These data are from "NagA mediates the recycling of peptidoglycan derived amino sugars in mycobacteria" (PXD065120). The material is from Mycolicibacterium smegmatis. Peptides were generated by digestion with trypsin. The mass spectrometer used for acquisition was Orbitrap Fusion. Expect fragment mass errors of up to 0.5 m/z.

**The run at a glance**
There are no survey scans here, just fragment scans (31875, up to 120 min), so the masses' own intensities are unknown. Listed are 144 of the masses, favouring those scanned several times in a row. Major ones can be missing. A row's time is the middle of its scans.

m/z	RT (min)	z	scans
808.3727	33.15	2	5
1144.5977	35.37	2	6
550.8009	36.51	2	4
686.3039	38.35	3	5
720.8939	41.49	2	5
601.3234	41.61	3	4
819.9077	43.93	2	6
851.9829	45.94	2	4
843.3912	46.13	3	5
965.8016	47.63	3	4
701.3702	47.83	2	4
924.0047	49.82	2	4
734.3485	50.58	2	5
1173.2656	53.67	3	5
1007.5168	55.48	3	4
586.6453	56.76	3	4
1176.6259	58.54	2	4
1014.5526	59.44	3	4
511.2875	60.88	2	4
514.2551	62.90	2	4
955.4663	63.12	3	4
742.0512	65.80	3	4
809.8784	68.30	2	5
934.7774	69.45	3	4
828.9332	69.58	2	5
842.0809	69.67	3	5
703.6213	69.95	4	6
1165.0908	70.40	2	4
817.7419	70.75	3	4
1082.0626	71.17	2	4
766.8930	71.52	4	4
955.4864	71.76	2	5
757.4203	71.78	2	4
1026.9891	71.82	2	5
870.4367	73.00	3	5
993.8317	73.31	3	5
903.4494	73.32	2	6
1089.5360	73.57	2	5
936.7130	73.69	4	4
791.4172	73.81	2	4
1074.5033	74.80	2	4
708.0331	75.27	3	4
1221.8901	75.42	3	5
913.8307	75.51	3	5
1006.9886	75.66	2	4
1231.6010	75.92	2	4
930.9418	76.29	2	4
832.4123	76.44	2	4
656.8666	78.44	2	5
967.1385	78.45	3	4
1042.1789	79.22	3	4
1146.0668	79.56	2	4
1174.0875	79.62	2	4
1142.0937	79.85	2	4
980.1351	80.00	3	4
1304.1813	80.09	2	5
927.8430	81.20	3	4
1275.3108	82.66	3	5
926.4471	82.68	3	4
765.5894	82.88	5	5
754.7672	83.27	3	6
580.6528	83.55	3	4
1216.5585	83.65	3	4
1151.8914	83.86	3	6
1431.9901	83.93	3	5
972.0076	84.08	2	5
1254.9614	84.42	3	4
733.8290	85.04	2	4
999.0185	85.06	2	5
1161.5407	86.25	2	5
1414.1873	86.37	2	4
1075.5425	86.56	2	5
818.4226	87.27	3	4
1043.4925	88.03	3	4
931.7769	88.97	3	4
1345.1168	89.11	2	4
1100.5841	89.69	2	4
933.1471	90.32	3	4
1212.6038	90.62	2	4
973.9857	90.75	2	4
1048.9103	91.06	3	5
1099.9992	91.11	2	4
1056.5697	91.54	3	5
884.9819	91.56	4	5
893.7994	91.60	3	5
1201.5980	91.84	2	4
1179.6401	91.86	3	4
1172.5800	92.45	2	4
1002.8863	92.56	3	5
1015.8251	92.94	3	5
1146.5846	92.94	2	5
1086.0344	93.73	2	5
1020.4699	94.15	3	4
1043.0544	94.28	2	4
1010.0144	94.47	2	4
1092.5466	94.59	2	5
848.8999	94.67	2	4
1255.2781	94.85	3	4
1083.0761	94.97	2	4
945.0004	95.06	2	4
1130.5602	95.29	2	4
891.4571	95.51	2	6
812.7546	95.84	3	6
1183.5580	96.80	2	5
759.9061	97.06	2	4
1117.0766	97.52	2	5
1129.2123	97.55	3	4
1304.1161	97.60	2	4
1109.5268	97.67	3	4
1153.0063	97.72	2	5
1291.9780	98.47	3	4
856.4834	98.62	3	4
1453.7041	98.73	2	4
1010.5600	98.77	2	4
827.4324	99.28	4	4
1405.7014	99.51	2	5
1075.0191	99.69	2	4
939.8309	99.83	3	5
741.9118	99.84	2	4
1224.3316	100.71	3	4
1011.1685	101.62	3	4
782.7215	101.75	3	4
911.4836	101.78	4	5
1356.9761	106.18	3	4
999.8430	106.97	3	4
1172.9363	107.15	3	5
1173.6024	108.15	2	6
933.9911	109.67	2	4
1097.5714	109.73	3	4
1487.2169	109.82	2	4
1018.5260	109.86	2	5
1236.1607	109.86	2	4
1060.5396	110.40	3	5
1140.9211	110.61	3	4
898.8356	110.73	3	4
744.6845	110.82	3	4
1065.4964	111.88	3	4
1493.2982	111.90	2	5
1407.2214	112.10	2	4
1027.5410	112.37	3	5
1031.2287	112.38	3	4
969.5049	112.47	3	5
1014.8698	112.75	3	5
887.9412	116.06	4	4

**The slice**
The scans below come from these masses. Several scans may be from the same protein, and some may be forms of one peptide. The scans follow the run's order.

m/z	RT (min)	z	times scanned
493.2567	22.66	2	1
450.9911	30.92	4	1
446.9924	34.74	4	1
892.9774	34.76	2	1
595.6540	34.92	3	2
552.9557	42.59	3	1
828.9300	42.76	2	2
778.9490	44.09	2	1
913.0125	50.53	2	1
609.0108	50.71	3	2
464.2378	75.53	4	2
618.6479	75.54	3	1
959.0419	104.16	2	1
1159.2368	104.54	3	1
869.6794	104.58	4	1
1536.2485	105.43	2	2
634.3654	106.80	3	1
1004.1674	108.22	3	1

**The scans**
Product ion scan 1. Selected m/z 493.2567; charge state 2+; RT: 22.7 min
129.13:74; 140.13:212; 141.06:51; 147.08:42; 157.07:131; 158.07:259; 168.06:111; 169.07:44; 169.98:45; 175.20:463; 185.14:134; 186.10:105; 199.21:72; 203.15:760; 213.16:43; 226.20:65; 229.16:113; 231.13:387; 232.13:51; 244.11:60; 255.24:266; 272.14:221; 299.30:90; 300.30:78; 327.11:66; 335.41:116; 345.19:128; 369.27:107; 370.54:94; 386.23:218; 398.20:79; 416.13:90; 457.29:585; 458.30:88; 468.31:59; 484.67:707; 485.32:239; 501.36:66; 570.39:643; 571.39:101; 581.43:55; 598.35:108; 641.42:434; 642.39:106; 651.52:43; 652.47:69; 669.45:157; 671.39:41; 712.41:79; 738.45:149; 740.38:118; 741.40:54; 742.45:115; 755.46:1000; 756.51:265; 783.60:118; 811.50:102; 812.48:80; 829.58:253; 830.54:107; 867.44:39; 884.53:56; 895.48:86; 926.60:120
What it could be:
1) TENALANPR (confidence 99%)
Peak annotations: 157.07 -> y1-18; 158.07 -> y1-17; 175.20 -> y1; 203.15 -> a2; 213.16 -> b2-18; 229.16 -> y4^2; 231.13 -> b2; 255.24 -> y2-17; 272.14 -> y2; 327.11 -> b3-18; 345.19 -> b3; 369.27 -> y3-17; 386.23 -> y3; 398.20 -> b4-18; 416.13 -> b4; 457.29 -> y4; 458.30 -> y4+i; 484.67 -> parent-18^2; 501.36 -> a5; 570.39 -> y5; 571.39 -> y5+i; 641.42 -> y6; 642.39 -> y6+i; 738.45 -> y7-17; 755.46 -> y7; 756.51 -> y7+i; 811.50 -> b8; 867.44 -> y8-17; 884.53 -> y8

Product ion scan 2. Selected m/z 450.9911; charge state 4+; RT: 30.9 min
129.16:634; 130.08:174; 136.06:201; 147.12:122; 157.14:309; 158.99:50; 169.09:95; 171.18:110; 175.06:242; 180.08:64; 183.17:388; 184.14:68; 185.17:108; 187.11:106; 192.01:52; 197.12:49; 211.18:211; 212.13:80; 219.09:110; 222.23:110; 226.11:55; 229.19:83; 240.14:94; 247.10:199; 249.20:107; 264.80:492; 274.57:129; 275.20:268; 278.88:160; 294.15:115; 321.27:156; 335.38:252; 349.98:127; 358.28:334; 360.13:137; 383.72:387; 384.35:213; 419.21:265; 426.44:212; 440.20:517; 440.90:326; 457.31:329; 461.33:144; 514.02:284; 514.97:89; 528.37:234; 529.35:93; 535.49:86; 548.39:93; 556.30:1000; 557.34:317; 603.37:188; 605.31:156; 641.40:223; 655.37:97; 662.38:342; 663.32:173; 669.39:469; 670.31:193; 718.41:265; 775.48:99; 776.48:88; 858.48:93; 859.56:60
What it could be:
1) FRDHIPLM[Oxidation]IGGSGEKK (confidence 99%)
Peak annotations: 129.16 -> y1-18; 147.12 -> y1; 275.20 -> y2; 278.88 -> b4^2; 335.38 -> b5^2; 383.72 -> b6^2; 419.21 -> b3; 440.20 -> b7^2; 461.33 -> y4; 514.02 -> b8^2; 548.39 -> y5; 556.30 -> b4; 557.34 -> b4+i; 605.31 -> y6; 641.40 -> a5; 662.38 -> y7; 663.32 -> y7+i; 669.39 -> b5; 670.31 -> b5+i; 775.48 -> y8

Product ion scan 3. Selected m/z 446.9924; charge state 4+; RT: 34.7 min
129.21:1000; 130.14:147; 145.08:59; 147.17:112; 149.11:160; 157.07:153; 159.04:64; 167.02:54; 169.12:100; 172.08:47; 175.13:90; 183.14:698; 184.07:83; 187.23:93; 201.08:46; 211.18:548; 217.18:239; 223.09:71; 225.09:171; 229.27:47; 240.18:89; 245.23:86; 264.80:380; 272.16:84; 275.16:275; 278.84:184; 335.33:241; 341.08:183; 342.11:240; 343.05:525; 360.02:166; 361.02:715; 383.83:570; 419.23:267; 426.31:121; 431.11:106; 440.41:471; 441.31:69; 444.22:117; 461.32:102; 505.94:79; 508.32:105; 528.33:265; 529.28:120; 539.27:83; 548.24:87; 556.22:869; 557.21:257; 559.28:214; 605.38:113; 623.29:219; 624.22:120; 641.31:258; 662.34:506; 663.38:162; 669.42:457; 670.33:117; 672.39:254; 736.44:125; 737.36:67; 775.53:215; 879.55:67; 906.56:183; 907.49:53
Compared with scan 2, this peptide measures about 15.99 Da lighter. Shared peaks include that scan's b7^2, y1, y2, y4, y5, y6, y7 and y8. Moved by the same mass, divided by the ion's charge: scan 2's b8^2 to 505.94.
What it could be:
1) FRDHIPLMIGGSGEKK (confidence 99%)
Peak annotations: 129.21 -> y1-18; 147.17 -> y1; 275.16 -> y2; 278.84 -> b4^2; 335.33 -> b5^2; 383.83 -> b6^2; 419.23 -> b3; 440.41 -> b7^2; 444.22 -> y4-17; 461.32 -> y4; 505.94 -> b8^2; 528.33 -> a4; 539.27 -> b4-17; 548.24 -> y5; 556.22 -> b4; 557.21 -> b4+i; 559.28 -> y11^2; 605.38 -> y6; 662.34 -> y7; 663.38 -> y7+i; 669.42 -> b5; 670.33 -> b5+i; 775.53 -> y8; 879.55 -> b7; 906.56 -> y9; 907.49 -> y9+i

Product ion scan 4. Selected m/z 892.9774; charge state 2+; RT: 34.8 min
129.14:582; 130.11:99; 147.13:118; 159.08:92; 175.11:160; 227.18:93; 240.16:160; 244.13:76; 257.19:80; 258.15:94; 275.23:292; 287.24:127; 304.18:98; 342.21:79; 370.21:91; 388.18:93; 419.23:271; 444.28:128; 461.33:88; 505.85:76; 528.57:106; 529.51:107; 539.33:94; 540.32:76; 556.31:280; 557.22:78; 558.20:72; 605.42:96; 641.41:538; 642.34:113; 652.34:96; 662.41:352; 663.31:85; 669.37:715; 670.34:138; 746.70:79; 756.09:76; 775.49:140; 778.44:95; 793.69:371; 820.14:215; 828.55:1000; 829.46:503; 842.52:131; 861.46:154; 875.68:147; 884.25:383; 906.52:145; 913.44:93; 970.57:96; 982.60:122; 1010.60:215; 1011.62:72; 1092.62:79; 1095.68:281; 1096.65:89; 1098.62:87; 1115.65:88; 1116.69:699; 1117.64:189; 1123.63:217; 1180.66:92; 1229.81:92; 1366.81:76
The same neutral mass as scan 3, at another charge and at about the same time. Recurring here: scan 3's b8^2, y1, y2, y4, y6, y7, y8 and y9.
What it could be:
1) FRDHIPLMIGGSGEKK (confidence 99%)
Peak annotations: 129.14 -> y1-18; 147.13 -> y1; 257.19 -> y2-18; 258.15 -> y2-17; 275.23 -> y2; 287.24 -> b2-17; 304.18 -> b2; 388.18 -> y8^2; 419.23 -> b3; 444.28 -> y4-17; 461.33 -> y4; 505.85 -> b8^2; 539.33 -> b4-17; 556.31 -> b4; 557.22 -> b4+i; 605.42 -> y6; 641.41 -> a5; 652.34 -> b5-17; 662.41 -> y7; 663.31 -> y7+i; 669.37 -> b5; 670.34 -> b5+i; 756.09 -> b14^2; 775.49 -> y8; 861.46 -> b7-18; 884.25 -> parent-18^2; 906.52 -> y9; 982.60 -> a8; 1010.60 -> b8; 1011.62 -> b8+i; 1095.68 -> a9; 1098.62 -> y11-18; 1116.69 -> y11; 1117.64 -> y11+i; 1123.63 -> b9; 1180.66 -> b10; 1229.81 -> y12; 1366.81 -> y13

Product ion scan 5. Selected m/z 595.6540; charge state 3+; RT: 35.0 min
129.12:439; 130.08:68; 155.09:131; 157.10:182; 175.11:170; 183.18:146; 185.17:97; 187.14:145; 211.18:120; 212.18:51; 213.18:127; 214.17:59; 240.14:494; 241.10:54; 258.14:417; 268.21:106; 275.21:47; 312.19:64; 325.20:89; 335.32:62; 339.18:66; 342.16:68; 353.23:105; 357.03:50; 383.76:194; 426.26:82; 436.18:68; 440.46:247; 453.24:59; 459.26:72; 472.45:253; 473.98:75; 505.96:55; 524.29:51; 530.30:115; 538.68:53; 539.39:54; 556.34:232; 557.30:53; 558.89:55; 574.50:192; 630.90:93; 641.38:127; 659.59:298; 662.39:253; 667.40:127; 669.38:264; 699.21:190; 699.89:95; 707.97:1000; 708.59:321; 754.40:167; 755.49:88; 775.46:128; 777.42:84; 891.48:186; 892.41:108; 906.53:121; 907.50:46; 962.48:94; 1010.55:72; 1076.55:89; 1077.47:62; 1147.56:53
Same neutral mass as scan 4, at another charge and at about the same time. The peaks in common include that scan's b4, b5, b8, b8^2, y2, y7, y8 and y9.
What it could be:
1) FRDHIPLMIGGSGEKK (confidence 90%)
2) GVTLPGLANAHSHAFHR (confidence 5%)
Another sequence also explains some of the peaks.
Peak annotations (best match): 129.12 -> y1-18; 258.14 -> y2-17; 275.21 -> y2; 335.32 -> b5^2; 383.76 -> b6^2; 440.46 -> b7^2; 505.96 -> b8^2; 530.30 -> y5-18; 539.39 -> b4-17; 556.34 -> b4; 557.30 -> b4+i; 558.89 -> y11^2; 641.38 -> a5; 662.39 -> y7; 669.38 -> b5; 775.46 -> y8; 906.53 -> y9; 907.50 -> y9+i; 1010.55 -> b8

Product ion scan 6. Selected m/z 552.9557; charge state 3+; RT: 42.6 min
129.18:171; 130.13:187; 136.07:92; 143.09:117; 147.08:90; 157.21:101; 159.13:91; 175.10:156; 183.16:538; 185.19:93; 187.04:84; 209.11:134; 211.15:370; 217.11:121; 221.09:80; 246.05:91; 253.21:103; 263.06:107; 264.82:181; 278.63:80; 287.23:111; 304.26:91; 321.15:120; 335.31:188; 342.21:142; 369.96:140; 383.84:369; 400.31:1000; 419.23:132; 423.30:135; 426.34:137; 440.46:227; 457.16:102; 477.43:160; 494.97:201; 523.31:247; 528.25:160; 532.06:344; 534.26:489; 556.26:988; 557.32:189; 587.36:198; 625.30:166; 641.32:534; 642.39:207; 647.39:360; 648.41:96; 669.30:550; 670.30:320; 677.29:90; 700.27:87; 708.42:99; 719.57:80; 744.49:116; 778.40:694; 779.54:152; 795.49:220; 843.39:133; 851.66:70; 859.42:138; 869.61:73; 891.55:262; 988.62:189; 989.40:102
Relative to scan 5, this peptide measures about 128.09 Da lighter. Shared peaks include scan 5's b4, b5, b5^2, b6^2 and b7^2. Moved by the same mass, divided by the ion's charge: that scan's y2 to 147.08 (y1 here), y7 to 534.26 (y6 here), y8 to 647.39 (y7 here), y9 to 778.40 (y8 here), y11^2 to 494.97 (y10^2 here).
What it could be:
1) FRDHIPLMIGGSGEK (confidence 99%)
Peak annotations: 130.13 -> y1-17; 147.08 -> y1; 278.63 -> b4^2; 304.26 -> b2; 335.31 -> b5^2; 383.84 -> b6^2; 419.23 -> b3; 440.46 -> b7^2; 494.97 -> y10^2; 528.25 -> a4; 534.26 -> y6; 556.26 -> b4; 557.32 -> b4+i; 647.39 -> y7; 648.41 -> y7+i; 669.30 -> b5; 677.29 -> y13^2; 778.40 -> y8; 779.54 -> y8+i; 851.66 -> a7; 891.55 -> y9; 988.62 -> y10

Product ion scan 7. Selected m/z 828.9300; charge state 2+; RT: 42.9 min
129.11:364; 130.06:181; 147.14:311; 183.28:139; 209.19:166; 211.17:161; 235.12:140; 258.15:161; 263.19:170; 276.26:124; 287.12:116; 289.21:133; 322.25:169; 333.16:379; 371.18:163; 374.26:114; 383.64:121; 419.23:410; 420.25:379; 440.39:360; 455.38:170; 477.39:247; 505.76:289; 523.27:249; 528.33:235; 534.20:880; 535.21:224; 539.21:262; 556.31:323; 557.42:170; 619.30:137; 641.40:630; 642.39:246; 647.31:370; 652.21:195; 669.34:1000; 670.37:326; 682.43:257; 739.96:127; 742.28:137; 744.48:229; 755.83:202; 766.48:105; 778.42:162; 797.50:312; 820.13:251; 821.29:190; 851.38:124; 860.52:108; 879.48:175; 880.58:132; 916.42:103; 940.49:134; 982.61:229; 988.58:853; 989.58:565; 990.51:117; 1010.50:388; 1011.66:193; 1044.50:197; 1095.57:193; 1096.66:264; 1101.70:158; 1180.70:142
Same neutral mass as scan 6, at another charge and at about the same time. The peaks in common include that scan's b4, b5, b7^2, y1, y6, y7, y8 and y10.
What it could be:
1) FRDHIPLMIGGSGEK (confidence 98%)
Peak annotations: 129.11 -> y1-18; 147.14 -> y1; 258.15 -> y2-18; 276.26 -> y2 or a2; 287.12 -> b2-17; 333.16 -> y3; 419.23 -> b3; 420.25 -> y4; 440.39 -> b7^2; 477.39 -> y5; 528.33 -> a4; 534.20 -> y6; 535.21 -> y6+i; 539.21 -> b4-17; 556.31 -> b4; 641.40 -> a5; 647.31 -> y7; 669.34 -> b5; 670.37 -> b5+i; 766.48 -> b6; 778.42 -> y8; 820.13 -> parent-18^2; 879.48 -> b7; 988.58 -> y10; 989.58 -> y10+i; 1010.50 -> b8; 1011.66 -> b8+i; 1101.70 -> y11; 1180.70 -> b10

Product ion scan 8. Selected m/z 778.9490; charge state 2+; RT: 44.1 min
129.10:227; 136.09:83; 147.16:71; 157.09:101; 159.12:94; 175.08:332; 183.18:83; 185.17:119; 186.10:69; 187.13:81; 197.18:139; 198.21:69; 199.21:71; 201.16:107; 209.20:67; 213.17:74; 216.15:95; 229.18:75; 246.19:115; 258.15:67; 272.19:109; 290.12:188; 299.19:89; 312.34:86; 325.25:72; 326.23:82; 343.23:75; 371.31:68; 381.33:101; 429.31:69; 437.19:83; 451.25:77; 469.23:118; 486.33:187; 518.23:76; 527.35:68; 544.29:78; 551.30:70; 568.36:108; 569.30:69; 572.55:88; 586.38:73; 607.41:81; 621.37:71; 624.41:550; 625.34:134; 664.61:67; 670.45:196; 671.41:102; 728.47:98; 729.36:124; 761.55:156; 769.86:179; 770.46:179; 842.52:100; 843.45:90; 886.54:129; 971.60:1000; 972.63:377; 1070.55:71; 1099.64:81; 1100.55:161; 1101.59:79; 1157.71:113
What it could be:
1) LANTSVPIHPPLAAR (confidence 99%)
Peak annotations: 157.09 -> y1-18 or a2; 175.08 -> y1; 185.17 -> b2; 229.18 -> y2-17; 246.19 -> y2; 299.19 -> b3; 381.33 -> y7^2; 469.23 -> b5-18; 486.33 -> y9^2; 527.35 -> y5; 568.36 -> b6-18; 586.38 -> b6; 607.41 -> y6-17; 624.41 -> y6; 625.34 -> y6+i; 761.55 -> y7; 769.86 -> parent-18^2; 971.60 -> y9; 972.63 -> y9+i; 1070.55 -> y10; 1099.64 -> a11; 1157.71 -> y11

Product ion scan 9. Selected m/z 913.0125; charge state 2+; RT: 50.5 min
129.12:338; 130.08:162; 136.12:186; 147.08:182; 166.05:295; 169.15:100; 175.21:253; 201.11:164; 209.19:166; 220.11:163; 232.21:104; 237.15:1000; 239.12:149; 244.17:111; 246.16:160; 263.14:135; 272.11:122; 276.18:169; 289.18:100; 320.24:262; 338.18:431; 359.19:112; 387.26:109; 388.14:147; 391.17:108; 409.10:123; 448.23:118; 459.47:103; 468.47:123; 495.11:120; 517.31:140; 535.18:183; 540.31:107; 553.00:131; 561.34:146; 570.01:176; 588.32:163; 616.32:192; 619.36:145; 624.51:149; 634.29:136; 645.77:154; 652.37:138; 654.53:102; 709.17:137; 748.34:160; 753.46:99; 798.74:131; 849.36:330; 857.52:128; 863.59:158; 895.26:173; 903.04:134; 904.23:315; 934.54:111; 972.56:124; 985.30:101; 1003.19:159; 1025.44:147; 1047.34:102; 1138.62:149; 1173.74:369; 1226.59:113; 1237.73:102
What it could be:
1) VHTAGSVGGSTAIVAASLVK (confidence 99%)
Peak annotations: 129.12 -> y1-18; 147.08 -> y1; 209.19 -> a2; 237.15 -> b2; 246.16 -> y2; 320.24 -> b3-18; 338.18 -> b3; 359.19 -> y3; 391.17 -> b4-18; 409.10 -> b4; 448.23 -> b5-18; 517.31 -> y5; 535.18 -> b6-18; 588.32 -> y6; 634.29 -> b7-18; 652.37 -> b7; 748.34 -> b9-18; 863.59 -> y19^2; 904.23 -> parent-18^2; 972.56 -> y10; 1025.44 -> b12; 1138.62 -> b13; 1173.74 -> y13; 1237.73 -> b14

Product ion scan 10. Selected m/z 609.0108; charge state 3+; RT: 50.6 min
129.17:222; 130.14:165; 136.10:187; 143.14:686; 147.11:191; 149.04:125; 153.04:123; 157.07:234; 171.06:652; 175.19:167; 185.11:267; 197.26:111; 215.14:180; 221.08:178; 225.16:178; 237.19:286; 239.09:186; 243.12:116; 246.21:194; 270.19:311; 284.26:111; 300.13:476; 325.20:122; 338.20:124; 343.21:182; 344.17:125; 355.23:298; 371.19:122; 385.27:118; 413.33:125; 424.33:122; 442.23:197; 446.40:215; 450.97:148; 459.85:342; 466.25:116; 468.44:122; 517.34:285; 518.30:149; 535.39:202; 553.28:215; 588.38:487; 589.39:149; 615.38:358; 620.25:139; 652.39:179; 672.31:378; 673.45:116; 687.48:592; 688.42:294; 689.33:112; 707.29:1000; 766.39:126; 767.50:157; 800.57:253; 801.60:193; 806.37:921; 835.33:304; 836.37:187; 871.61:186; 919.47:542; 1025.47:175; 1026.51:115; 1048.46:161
Same neutral mass as scan 9, in a different charge state and at about the same time. The peaks in common include scan 9's b2, b3, b7, b12, y1, y2, y5 and y6.
What it could be:
1) VHTAGSVGGSTAIVAASLVK (confidence 99%)
Peak annotations: 129.17 -> y1-18; 147.11 -> y1; 237.19 -> b2; 246.21 -> y2; 338.20 -> b3; 355.23 -> b8^2; 446.40 -> y4; 466.25 -> b5; 517.34 -> y5; 553.28 -> b6; 588.38 -> y6; 589.39 -> y6+i; 652.39 -> b7; 687.48 -> y7; 688.42 -> y7+i; 766.39 -> b9; 800.57 -> y8; 871.61 -> y9; 1025.47 -> b12; 1026.51 -> b12+i

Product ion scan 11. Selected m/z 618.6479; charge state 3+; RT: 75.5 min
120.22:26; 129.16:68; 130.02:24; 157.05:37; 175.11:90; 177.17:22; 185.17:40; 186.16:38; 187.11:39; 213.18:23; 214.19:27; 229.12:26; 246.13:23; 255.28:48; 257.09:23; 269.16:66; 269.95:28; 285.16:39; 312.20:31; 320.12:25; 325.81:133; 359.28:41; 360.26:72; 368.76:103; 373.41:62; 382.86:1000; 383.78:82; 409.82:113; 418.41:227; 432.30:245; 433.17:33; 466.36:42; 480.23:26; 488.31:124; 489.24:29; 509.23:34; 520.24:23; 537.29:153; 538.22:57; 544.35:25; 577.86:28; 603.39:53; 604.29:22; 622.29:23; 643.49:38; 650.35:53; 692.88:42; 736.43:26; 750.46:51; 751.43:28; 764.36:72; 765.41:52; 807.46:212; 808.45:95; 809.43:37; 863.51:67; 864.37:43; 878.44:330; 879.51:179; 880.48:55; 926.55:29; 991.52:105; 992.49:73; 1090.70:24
What it could be:
1) HFDHLNVIAGFDELAR (confidence 99%)
Peak annotations: 120.22 -> F immonium; 175.11 -> y1; 229.12 -> y2-17; 246.13 -> y2; 257.09 -> a2; 269.16 -> b4^2; 285.16 -> b2; 325.81 -> b5^2; 359.28 -> y3; 382.86 -> b6^2; 432.30 -> b7^2; 488.31 -> y4; 489.24 -> y4+i; 537.29 -> b4; 538.22 -> b4+i; 603.39 -> y5; 604.29 -> y5+i; 650.35 -> b5; 750.46 -> y6; 751.43 -> y6+i; 764.36 -> b6; 807.46 -> y7; 808.45 -> y7+i; 863.51 -> b7; 864.37 -> b7+i; 878.44 -> y8; 879.51 -> y8+i; 991.52 -> y9; 992.49 -> y9+i; 1090.70 -> y10

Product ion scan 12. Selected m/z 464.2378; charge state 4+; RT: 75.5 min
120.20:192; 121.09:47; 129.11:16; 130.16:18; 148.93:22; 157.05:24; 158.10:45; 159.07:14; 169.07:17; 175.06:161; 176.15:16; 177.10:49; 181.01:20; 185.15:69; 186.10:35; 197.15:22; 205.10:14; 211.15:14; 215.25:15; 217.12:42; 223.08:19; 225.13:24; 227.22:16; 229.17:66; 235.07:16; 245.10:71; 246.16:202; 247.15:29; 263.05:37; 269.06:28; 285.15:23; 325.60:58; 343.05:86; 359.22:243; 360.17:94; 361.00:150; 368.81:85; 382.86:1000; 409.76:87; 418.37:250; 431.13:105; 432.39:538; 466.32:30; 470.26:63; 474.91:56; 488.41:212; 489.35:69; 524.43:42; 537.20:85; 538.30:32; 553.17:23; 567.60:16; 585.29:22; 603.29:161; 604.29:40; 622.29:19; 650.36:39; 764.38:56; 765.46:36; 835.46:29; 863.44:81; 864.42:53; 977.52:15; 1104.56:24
The same neutral mass as scan 11, in a different charge state and at about the same time. The peaks in common include that scan's b6^2, b7, b7^2, y1, y2, y3, y4 and y5.
What it could be:
1) HFDHLNVIAGFDELAR (confidence 99%)
Peak annotations: 120.20 -> F immonium; 157.05 -> y1-18; 158.10 -> y1-17; 175.06 -> y1; 229.17 -> y2-17; 246.16 -> y2; 285.15 -> b2; 325.60 -> b5^2; 359.22 -> y3; 368.81 -> b10^3; 382.86 -> b6^2; 431.13 -> y8-17^2 or y8-18^2; 432.39 -> b7^2; 470.26 -> y4-18; 488.41 -> y4; 489.35 -> y4+i; 524.43 -> b9^2; 537.20 -> b4; 538.30 -> b4+i; 585.29 -> y5-18; 603.29 -> y5; 604.29 -> y5+i; 764.38 -> b6; 765.46 -> b6+i; 835.46 -> a7; 863.44 -> b7; 864.42 -> b7+i; 1104.56 -> b10

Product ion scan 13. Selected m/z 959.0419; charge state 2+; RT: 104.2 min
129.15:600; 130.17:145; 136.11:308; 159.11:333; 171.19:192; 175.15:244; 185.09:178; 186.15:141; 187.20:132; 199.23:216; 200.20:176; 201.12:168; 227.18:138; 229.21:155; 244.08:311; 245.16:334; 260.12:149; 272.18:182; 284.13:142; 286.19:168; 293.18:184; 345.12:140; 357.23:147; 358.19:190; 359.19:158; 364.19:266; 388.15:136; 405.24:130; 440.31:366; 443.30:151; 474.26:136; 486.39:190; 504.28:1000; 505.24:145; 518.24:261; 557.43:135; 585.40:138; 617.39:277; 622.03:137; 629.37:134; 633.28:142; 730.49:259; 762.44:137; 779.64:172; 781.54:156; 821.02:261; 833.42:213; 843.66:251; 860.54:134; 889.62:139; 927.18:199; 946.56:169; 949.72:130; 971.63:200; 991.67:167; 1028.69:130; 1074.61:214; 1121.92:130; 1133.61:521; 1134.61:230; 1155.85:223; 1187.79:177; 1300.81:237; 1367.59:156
What it could be:
1) FEKLDEALQIILPM[Oxidation]LK (confidence 99%)
Peak annotations: 129.15 -> y1-18; 260.12 -> y2 or b2-17; 388.15 -> b3-17; 405.24 -> b3; 486.39 -> y8^2 or y4-18; 504.28 -> y4; 505.24 -> y4+i; 518.24 -> b4; 617.39 -> y5; 633.28 -> b5; 730.49 -> y6; 762.44 -> b6; 833.42 -> b7; 843.66 -> y7; 946.56 -> b8; 971.63 -> y8; 1074.61 -> b9; 1155.85 -> y10; 1187.79 -> b10; 1300.81 -> b11

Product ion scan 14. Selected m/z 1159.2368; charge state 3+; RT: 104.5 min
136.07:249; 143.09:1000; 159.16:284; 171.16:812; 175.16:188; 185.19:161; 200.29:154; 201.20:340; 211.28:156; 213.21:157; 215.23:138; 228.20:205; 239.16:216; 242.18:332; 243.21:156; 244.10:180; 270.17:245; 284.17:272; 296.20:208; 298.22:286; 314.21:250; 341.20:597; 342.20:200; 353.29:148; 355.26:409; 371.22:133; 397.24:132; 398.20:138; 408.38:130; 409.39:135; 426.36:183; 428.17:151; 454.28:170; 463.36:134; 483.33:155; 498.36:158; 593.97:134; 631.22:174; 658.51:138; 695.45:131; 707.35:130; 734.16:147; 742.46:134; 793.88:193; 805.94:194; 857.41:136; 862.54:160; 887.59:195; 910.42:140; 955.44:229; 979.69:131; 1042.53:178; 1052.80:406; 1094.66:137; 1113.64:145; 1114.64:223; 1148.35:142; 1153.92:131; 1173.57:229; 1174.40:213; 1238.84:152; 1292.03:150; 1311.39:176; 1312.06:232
What it could be:
1) AVLGLGTGWFELEHDQLGYEFGTFTQRFEK (confidence 90%)
Peak annotations: 136.07 -> Y immonium; 143.09 -> a2; 159.16 -> W immonium; 171.16 -> b2; 284.17 -> b3; 341.20 -> b4; 454.28 -> b5; 483.33 -> a6; 695.45 -> y11^2; 707.35 -> y5; 955.44 -> y7; 1113.64 -> y9; 1311.39 -> y21^2

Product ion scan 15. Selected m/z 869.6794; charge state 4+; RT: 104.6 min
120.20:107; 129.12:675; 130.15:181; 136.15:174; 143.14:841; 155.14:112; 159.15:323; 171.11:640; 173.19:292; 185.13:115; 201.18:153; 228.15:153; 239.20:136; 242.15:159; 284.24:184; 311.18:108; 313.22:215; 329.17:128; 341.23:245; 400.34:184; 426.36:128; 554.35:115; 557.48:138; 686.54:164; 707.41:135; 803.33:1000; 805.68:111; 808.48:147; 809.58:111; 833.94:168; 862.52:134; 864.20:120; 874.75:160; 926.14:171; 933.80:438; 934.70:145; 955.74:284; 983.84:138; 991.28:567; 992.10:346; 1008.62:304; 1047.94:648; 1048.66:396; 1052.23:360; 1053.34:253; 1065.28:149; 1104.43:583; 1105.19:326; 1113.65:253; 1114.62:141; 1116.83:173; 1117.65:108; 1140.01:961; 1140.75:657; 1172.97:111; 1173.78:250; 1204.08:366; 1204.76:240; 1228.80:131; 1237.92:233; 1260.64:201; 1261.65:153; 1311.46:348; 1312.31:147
The same neutral mass as scan 14, in a different charge state and at about the same time. The peaks in common include scan 14's b2, b3, b4, y5, y9 and y21^2.
What it could be:
1) AVLGLGTGWFELEHDQLGYEFGTFTQRFEK (confidence 99%)
Peak annotations: 120.20 -> F immonium; 129.12 -> y1-18; 136.15 -> Y immonium; 143.14 -> a2; 159.15 -> W immonium; 171.11 -> b2; 284.24 -> b3; 313.22 -> a4; 341.23 -> b4; 426.36 -> a5; 557.48 -> y9^2; 707.41 -> y5; 805.68 -> y13^2; 808.48 -> y6; 874.75 -> y21^3; 926.14 -> y15^2; 933.80 -> b17^2; 955.74 -> y23^3 or y7; 983.84 -> y16^2; 1008.62 -> y25^3; 1052.23 -> y17^2; 1113.65 -> y9; 1114.62 -> y9+i; 1116.83 -> y18^2; 1172.97 -> y19^2 or b21-18^2; 1228.80 -> y20-18^2; 1237.92 -> y20^2; 1260.64 -> y10; 1261.65 -> y10+i; 1311.46 -> y21^2

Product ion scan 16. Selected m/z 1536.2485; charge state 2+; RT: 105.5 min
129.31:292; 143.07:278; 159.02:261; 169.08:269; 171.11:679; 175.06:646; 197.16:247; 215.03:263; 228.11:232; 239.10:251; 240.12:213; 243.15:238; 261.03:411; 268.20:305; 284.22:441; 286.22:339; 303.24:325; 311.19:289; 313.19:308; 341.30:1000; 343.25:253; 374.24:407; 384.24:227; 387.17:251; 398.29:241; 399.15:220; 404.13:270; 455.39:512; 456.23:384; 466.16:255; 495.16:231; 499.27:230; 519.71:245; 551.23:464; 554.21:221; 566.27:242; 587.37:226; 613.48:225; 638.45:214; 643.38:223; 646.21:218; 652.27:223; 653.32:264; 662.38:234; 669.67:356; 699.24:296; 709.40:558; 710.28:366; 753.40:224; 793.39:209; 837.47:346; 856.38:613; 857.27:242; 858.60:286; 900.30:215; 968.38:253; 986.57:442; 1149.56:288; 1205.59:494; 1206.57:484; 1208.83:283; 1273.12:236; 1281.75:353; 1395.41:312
Compared with scan 15, the neutral mass is about 404.21 Da lighter. The peaks in common include that scan's b2, b3 and b4. Moved by the same mass: scan 15's y5 to 303.24 (y2 here), y6 to 404.13 (y3 here), y9 to 709.40 (y6 here), y10 to 856.38 (y7 here).
What it could be:
1) AVLGLGTGWFELEHDQLGYEFGTFTQR (confidence 90%)
Peak annotations: 143.07 -> a2; 159.02 -> W immonium; 171.11 -> b2; 175.06 -> y1; 284.22 -> b3; 286.22 -> y2-17; 303.24 -> y2; 341.30 -> b4; 387.17 -> y3-17; 404.13 -> y3; 551.23 -> y4; 652.27 -> y5; 709.40 -> y6; 837.47 -> b9-18; 856.38 -> y7; 857.27 -> y7+i; 968.38 -> y8-17; 1205.59 -> y10

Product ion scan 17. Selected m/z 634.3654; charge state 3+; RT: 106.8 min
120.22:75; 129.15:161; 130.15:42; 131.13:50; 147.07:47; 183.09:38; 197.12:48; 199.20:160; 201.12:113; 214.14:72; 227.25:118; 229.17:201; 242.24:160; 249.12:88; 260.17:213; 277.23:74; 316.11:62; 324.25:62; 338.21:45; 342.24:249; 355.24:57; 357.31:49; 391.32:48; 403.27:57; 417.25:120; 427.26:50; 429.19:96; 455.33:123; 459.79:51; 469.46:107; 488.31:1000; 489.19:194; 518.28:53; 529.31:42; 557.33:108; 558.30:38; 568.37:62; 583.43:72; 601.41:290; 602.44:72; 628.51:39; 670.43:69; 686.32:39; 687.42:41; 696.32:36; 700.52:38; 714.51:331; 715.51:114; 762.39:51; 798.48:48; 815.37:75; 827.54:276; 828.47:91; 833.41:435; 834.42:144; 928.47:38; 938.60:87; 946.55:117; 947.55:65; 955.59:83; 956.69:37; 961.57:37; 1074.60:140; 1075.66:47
Compared with scan 13, the neutral mass is about 15.99 Da lighter. Recurring here: that scan's b4, b6, b7, b8 and b9. Moved by the same mass: scan 13's y4 to 488.31, y5 to 601.41, y6 to 714.51, y7 to 827.54, y8 to 955.59.
What it could be:
1) FEKLDEALQIILPMLK (confidence 99%)
Peak annotations: 129.15 -> y1-18; 147.07 -> y1; 242.24 -> y2-18; 249.12 -> a2; 260.17 -> y2; 277.23 -> b2; 391.32 -> y3; 417.25 -> b7^2; 488.31 -> y4; 489.19 -> y4+i; 518.28 -> b4; 583.43 -> y5-18; 601.41 -> y5; 602.44 -> y5+i; 714.51 -> y6; 715.51 -> y6+i; 762.39 -> b6; 815.37 -> b7-18; 827.54 -> y7; 828.47 -> y7+i; 833.41 -> b7; 834.42 -> b7+i; 928.47 -> b8-18; 938.60 -> y8-17; 946.55 -> b8; 947.55 -> b8+i; 955.59 -> y8; 956.69 -> y8+i; 1074.60 -> b9; 1075.66 -> b9+i

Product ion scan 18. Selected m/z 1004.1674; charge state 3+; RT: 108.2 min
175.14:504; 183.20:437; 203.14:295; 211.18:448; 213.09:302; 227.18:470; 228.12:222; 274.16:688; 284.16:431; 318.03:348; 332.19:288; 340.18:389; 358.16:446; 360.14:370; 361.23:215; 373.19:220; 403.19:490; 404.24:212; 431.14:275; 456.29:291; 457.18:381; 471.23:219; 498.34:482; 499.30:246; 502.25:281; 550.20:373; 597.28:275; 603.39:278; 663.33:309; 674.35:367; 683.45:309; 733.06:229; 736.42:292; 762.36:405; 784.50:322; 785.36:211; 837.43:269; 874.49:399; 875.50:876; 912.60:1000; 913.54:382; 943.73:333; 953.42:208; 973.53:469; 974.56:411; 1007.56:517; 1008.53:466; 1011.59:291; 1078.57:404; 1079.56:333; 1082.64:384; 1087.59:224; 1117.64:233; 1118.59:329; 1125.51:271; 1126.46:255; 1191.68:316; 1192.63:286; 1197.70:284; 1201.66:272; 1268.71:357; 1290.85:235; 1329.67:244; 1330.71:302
What it could be:
1) APDFFEGVMMPELFMADAVGATGKPLIR (confidence 90%)
Peak annotations: 175.14 -> y1; 284.16 -> b3; 431.14 -> b4; 498.34 -> y4; 597.28 -> y17^3; 683.45 -> y6; 733.06 -> b13^2; 736.42 -> a7; 784.50 -> y7; 785.36 -> y7+i; 912.60 -> y9; 913.54 -> y9+i; 943.73 -> y18^2; 1011.59 -> y10; 1078.57 -> b20^2; 1082.64 -> y11; 1125.51 -> b10; 1197.70 -> y12; 1268.71 -> y13; 1290.85 -> y24^2

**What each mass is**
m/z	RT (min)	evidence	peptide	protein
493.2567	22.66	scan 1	TENALANPR	Luciferase-like oxidoreductase (I7FMR4)
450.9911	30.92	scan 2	FRDHIPLM[Oxidation]IGGSGEKK	Luciferase-like oxidoreductase (I7FMR4)
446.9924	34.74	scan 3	FRDHIPLMIGGSGEKK	Luciferase-like oxidoreductase (I7FMR4)
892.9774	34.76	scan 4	FRDHIPLMIGGSGEKK	Luciferase-like oxidoreductase (I7FMR4)
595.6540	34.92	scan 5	FRDHIPLMIGGSGEKK	Luciferase-like oxidoreductase (I7FMR4)
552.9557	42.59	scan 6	FRDHIPLMIGGSGEK	Luciferase-like oxidoreductase (I7FMR4)
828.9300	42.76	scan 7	FRDHIPLMIGGSGEK	Luciferase-like oxidoreductase (I7FMR4)
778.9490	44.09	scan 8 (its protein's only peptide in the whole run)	LANTSVPIHPPLAAR	Nitroreductase family protein (A0R5N9) (rests on one peptide)
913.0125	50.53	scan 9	VHTAGSVGGSTAIVAASLVK	Acetyl-CoA acetyltransferase (A0R4R1)
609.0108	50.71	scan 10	VHTAGSVGGSTAIVAASLVK	Acetyl-CoA acetyltransferase (A0R4R1)
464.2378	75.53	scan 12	HFDHLNVIAGFDELAR	Luciferase-like oxidoreductase (I7FMR4)
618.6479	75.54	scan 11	HFDHLNVIAGFDELAR	Luciferase-like oxidoreductase (I7FMR4)
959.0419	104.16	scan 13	FEKLDEALQIILPM[Oxidation]LK	Luciferase-like oxidoreductase (I7FMR4)
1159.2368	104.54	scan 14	AVLGLGTGWFELEHDQLGYEFGTFTQRFEK	Luciferase-like oxidoreductase (I7FMR4)
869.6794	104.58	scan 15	AVLGLGTGWFELEHDQLGYEFGTFTQRFEK	Luciferase-like oxidoreductase (I7FMR4)
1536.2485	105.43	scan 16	AVLGLGTGWFELEHDQLGYEFGTFTQR	Luciferase-like oxidoreductase (I7FMR4)
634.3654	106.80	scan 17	FEKLDEALQIILPMLK	Luciferase-like oxidoreductase (I7FMR4)
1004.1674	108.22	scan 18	APDFFEGVMMPELFMADAVGATGKPLIR	Acetyl-CoA acetyltransferase (A0R4R1)

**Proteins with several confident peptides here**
- Scans 1, 2, 3, 4, 5, 6, 7, 11, 12, 13, 14, 15, 16 and 17: 7 peptides of Luciferase-like oxidoreductase (MSMEI_3535, I7FMR4). These scans cover residues 108-150, 163-187 and 195-210 of its 309 residues.
- Scans 9, 10 and 18: 2 peptides of Acetyl-CoA acetyltransferase (MSMEG_5923, A0R4R1). These scans cover residues 54-101 of its 392 residues.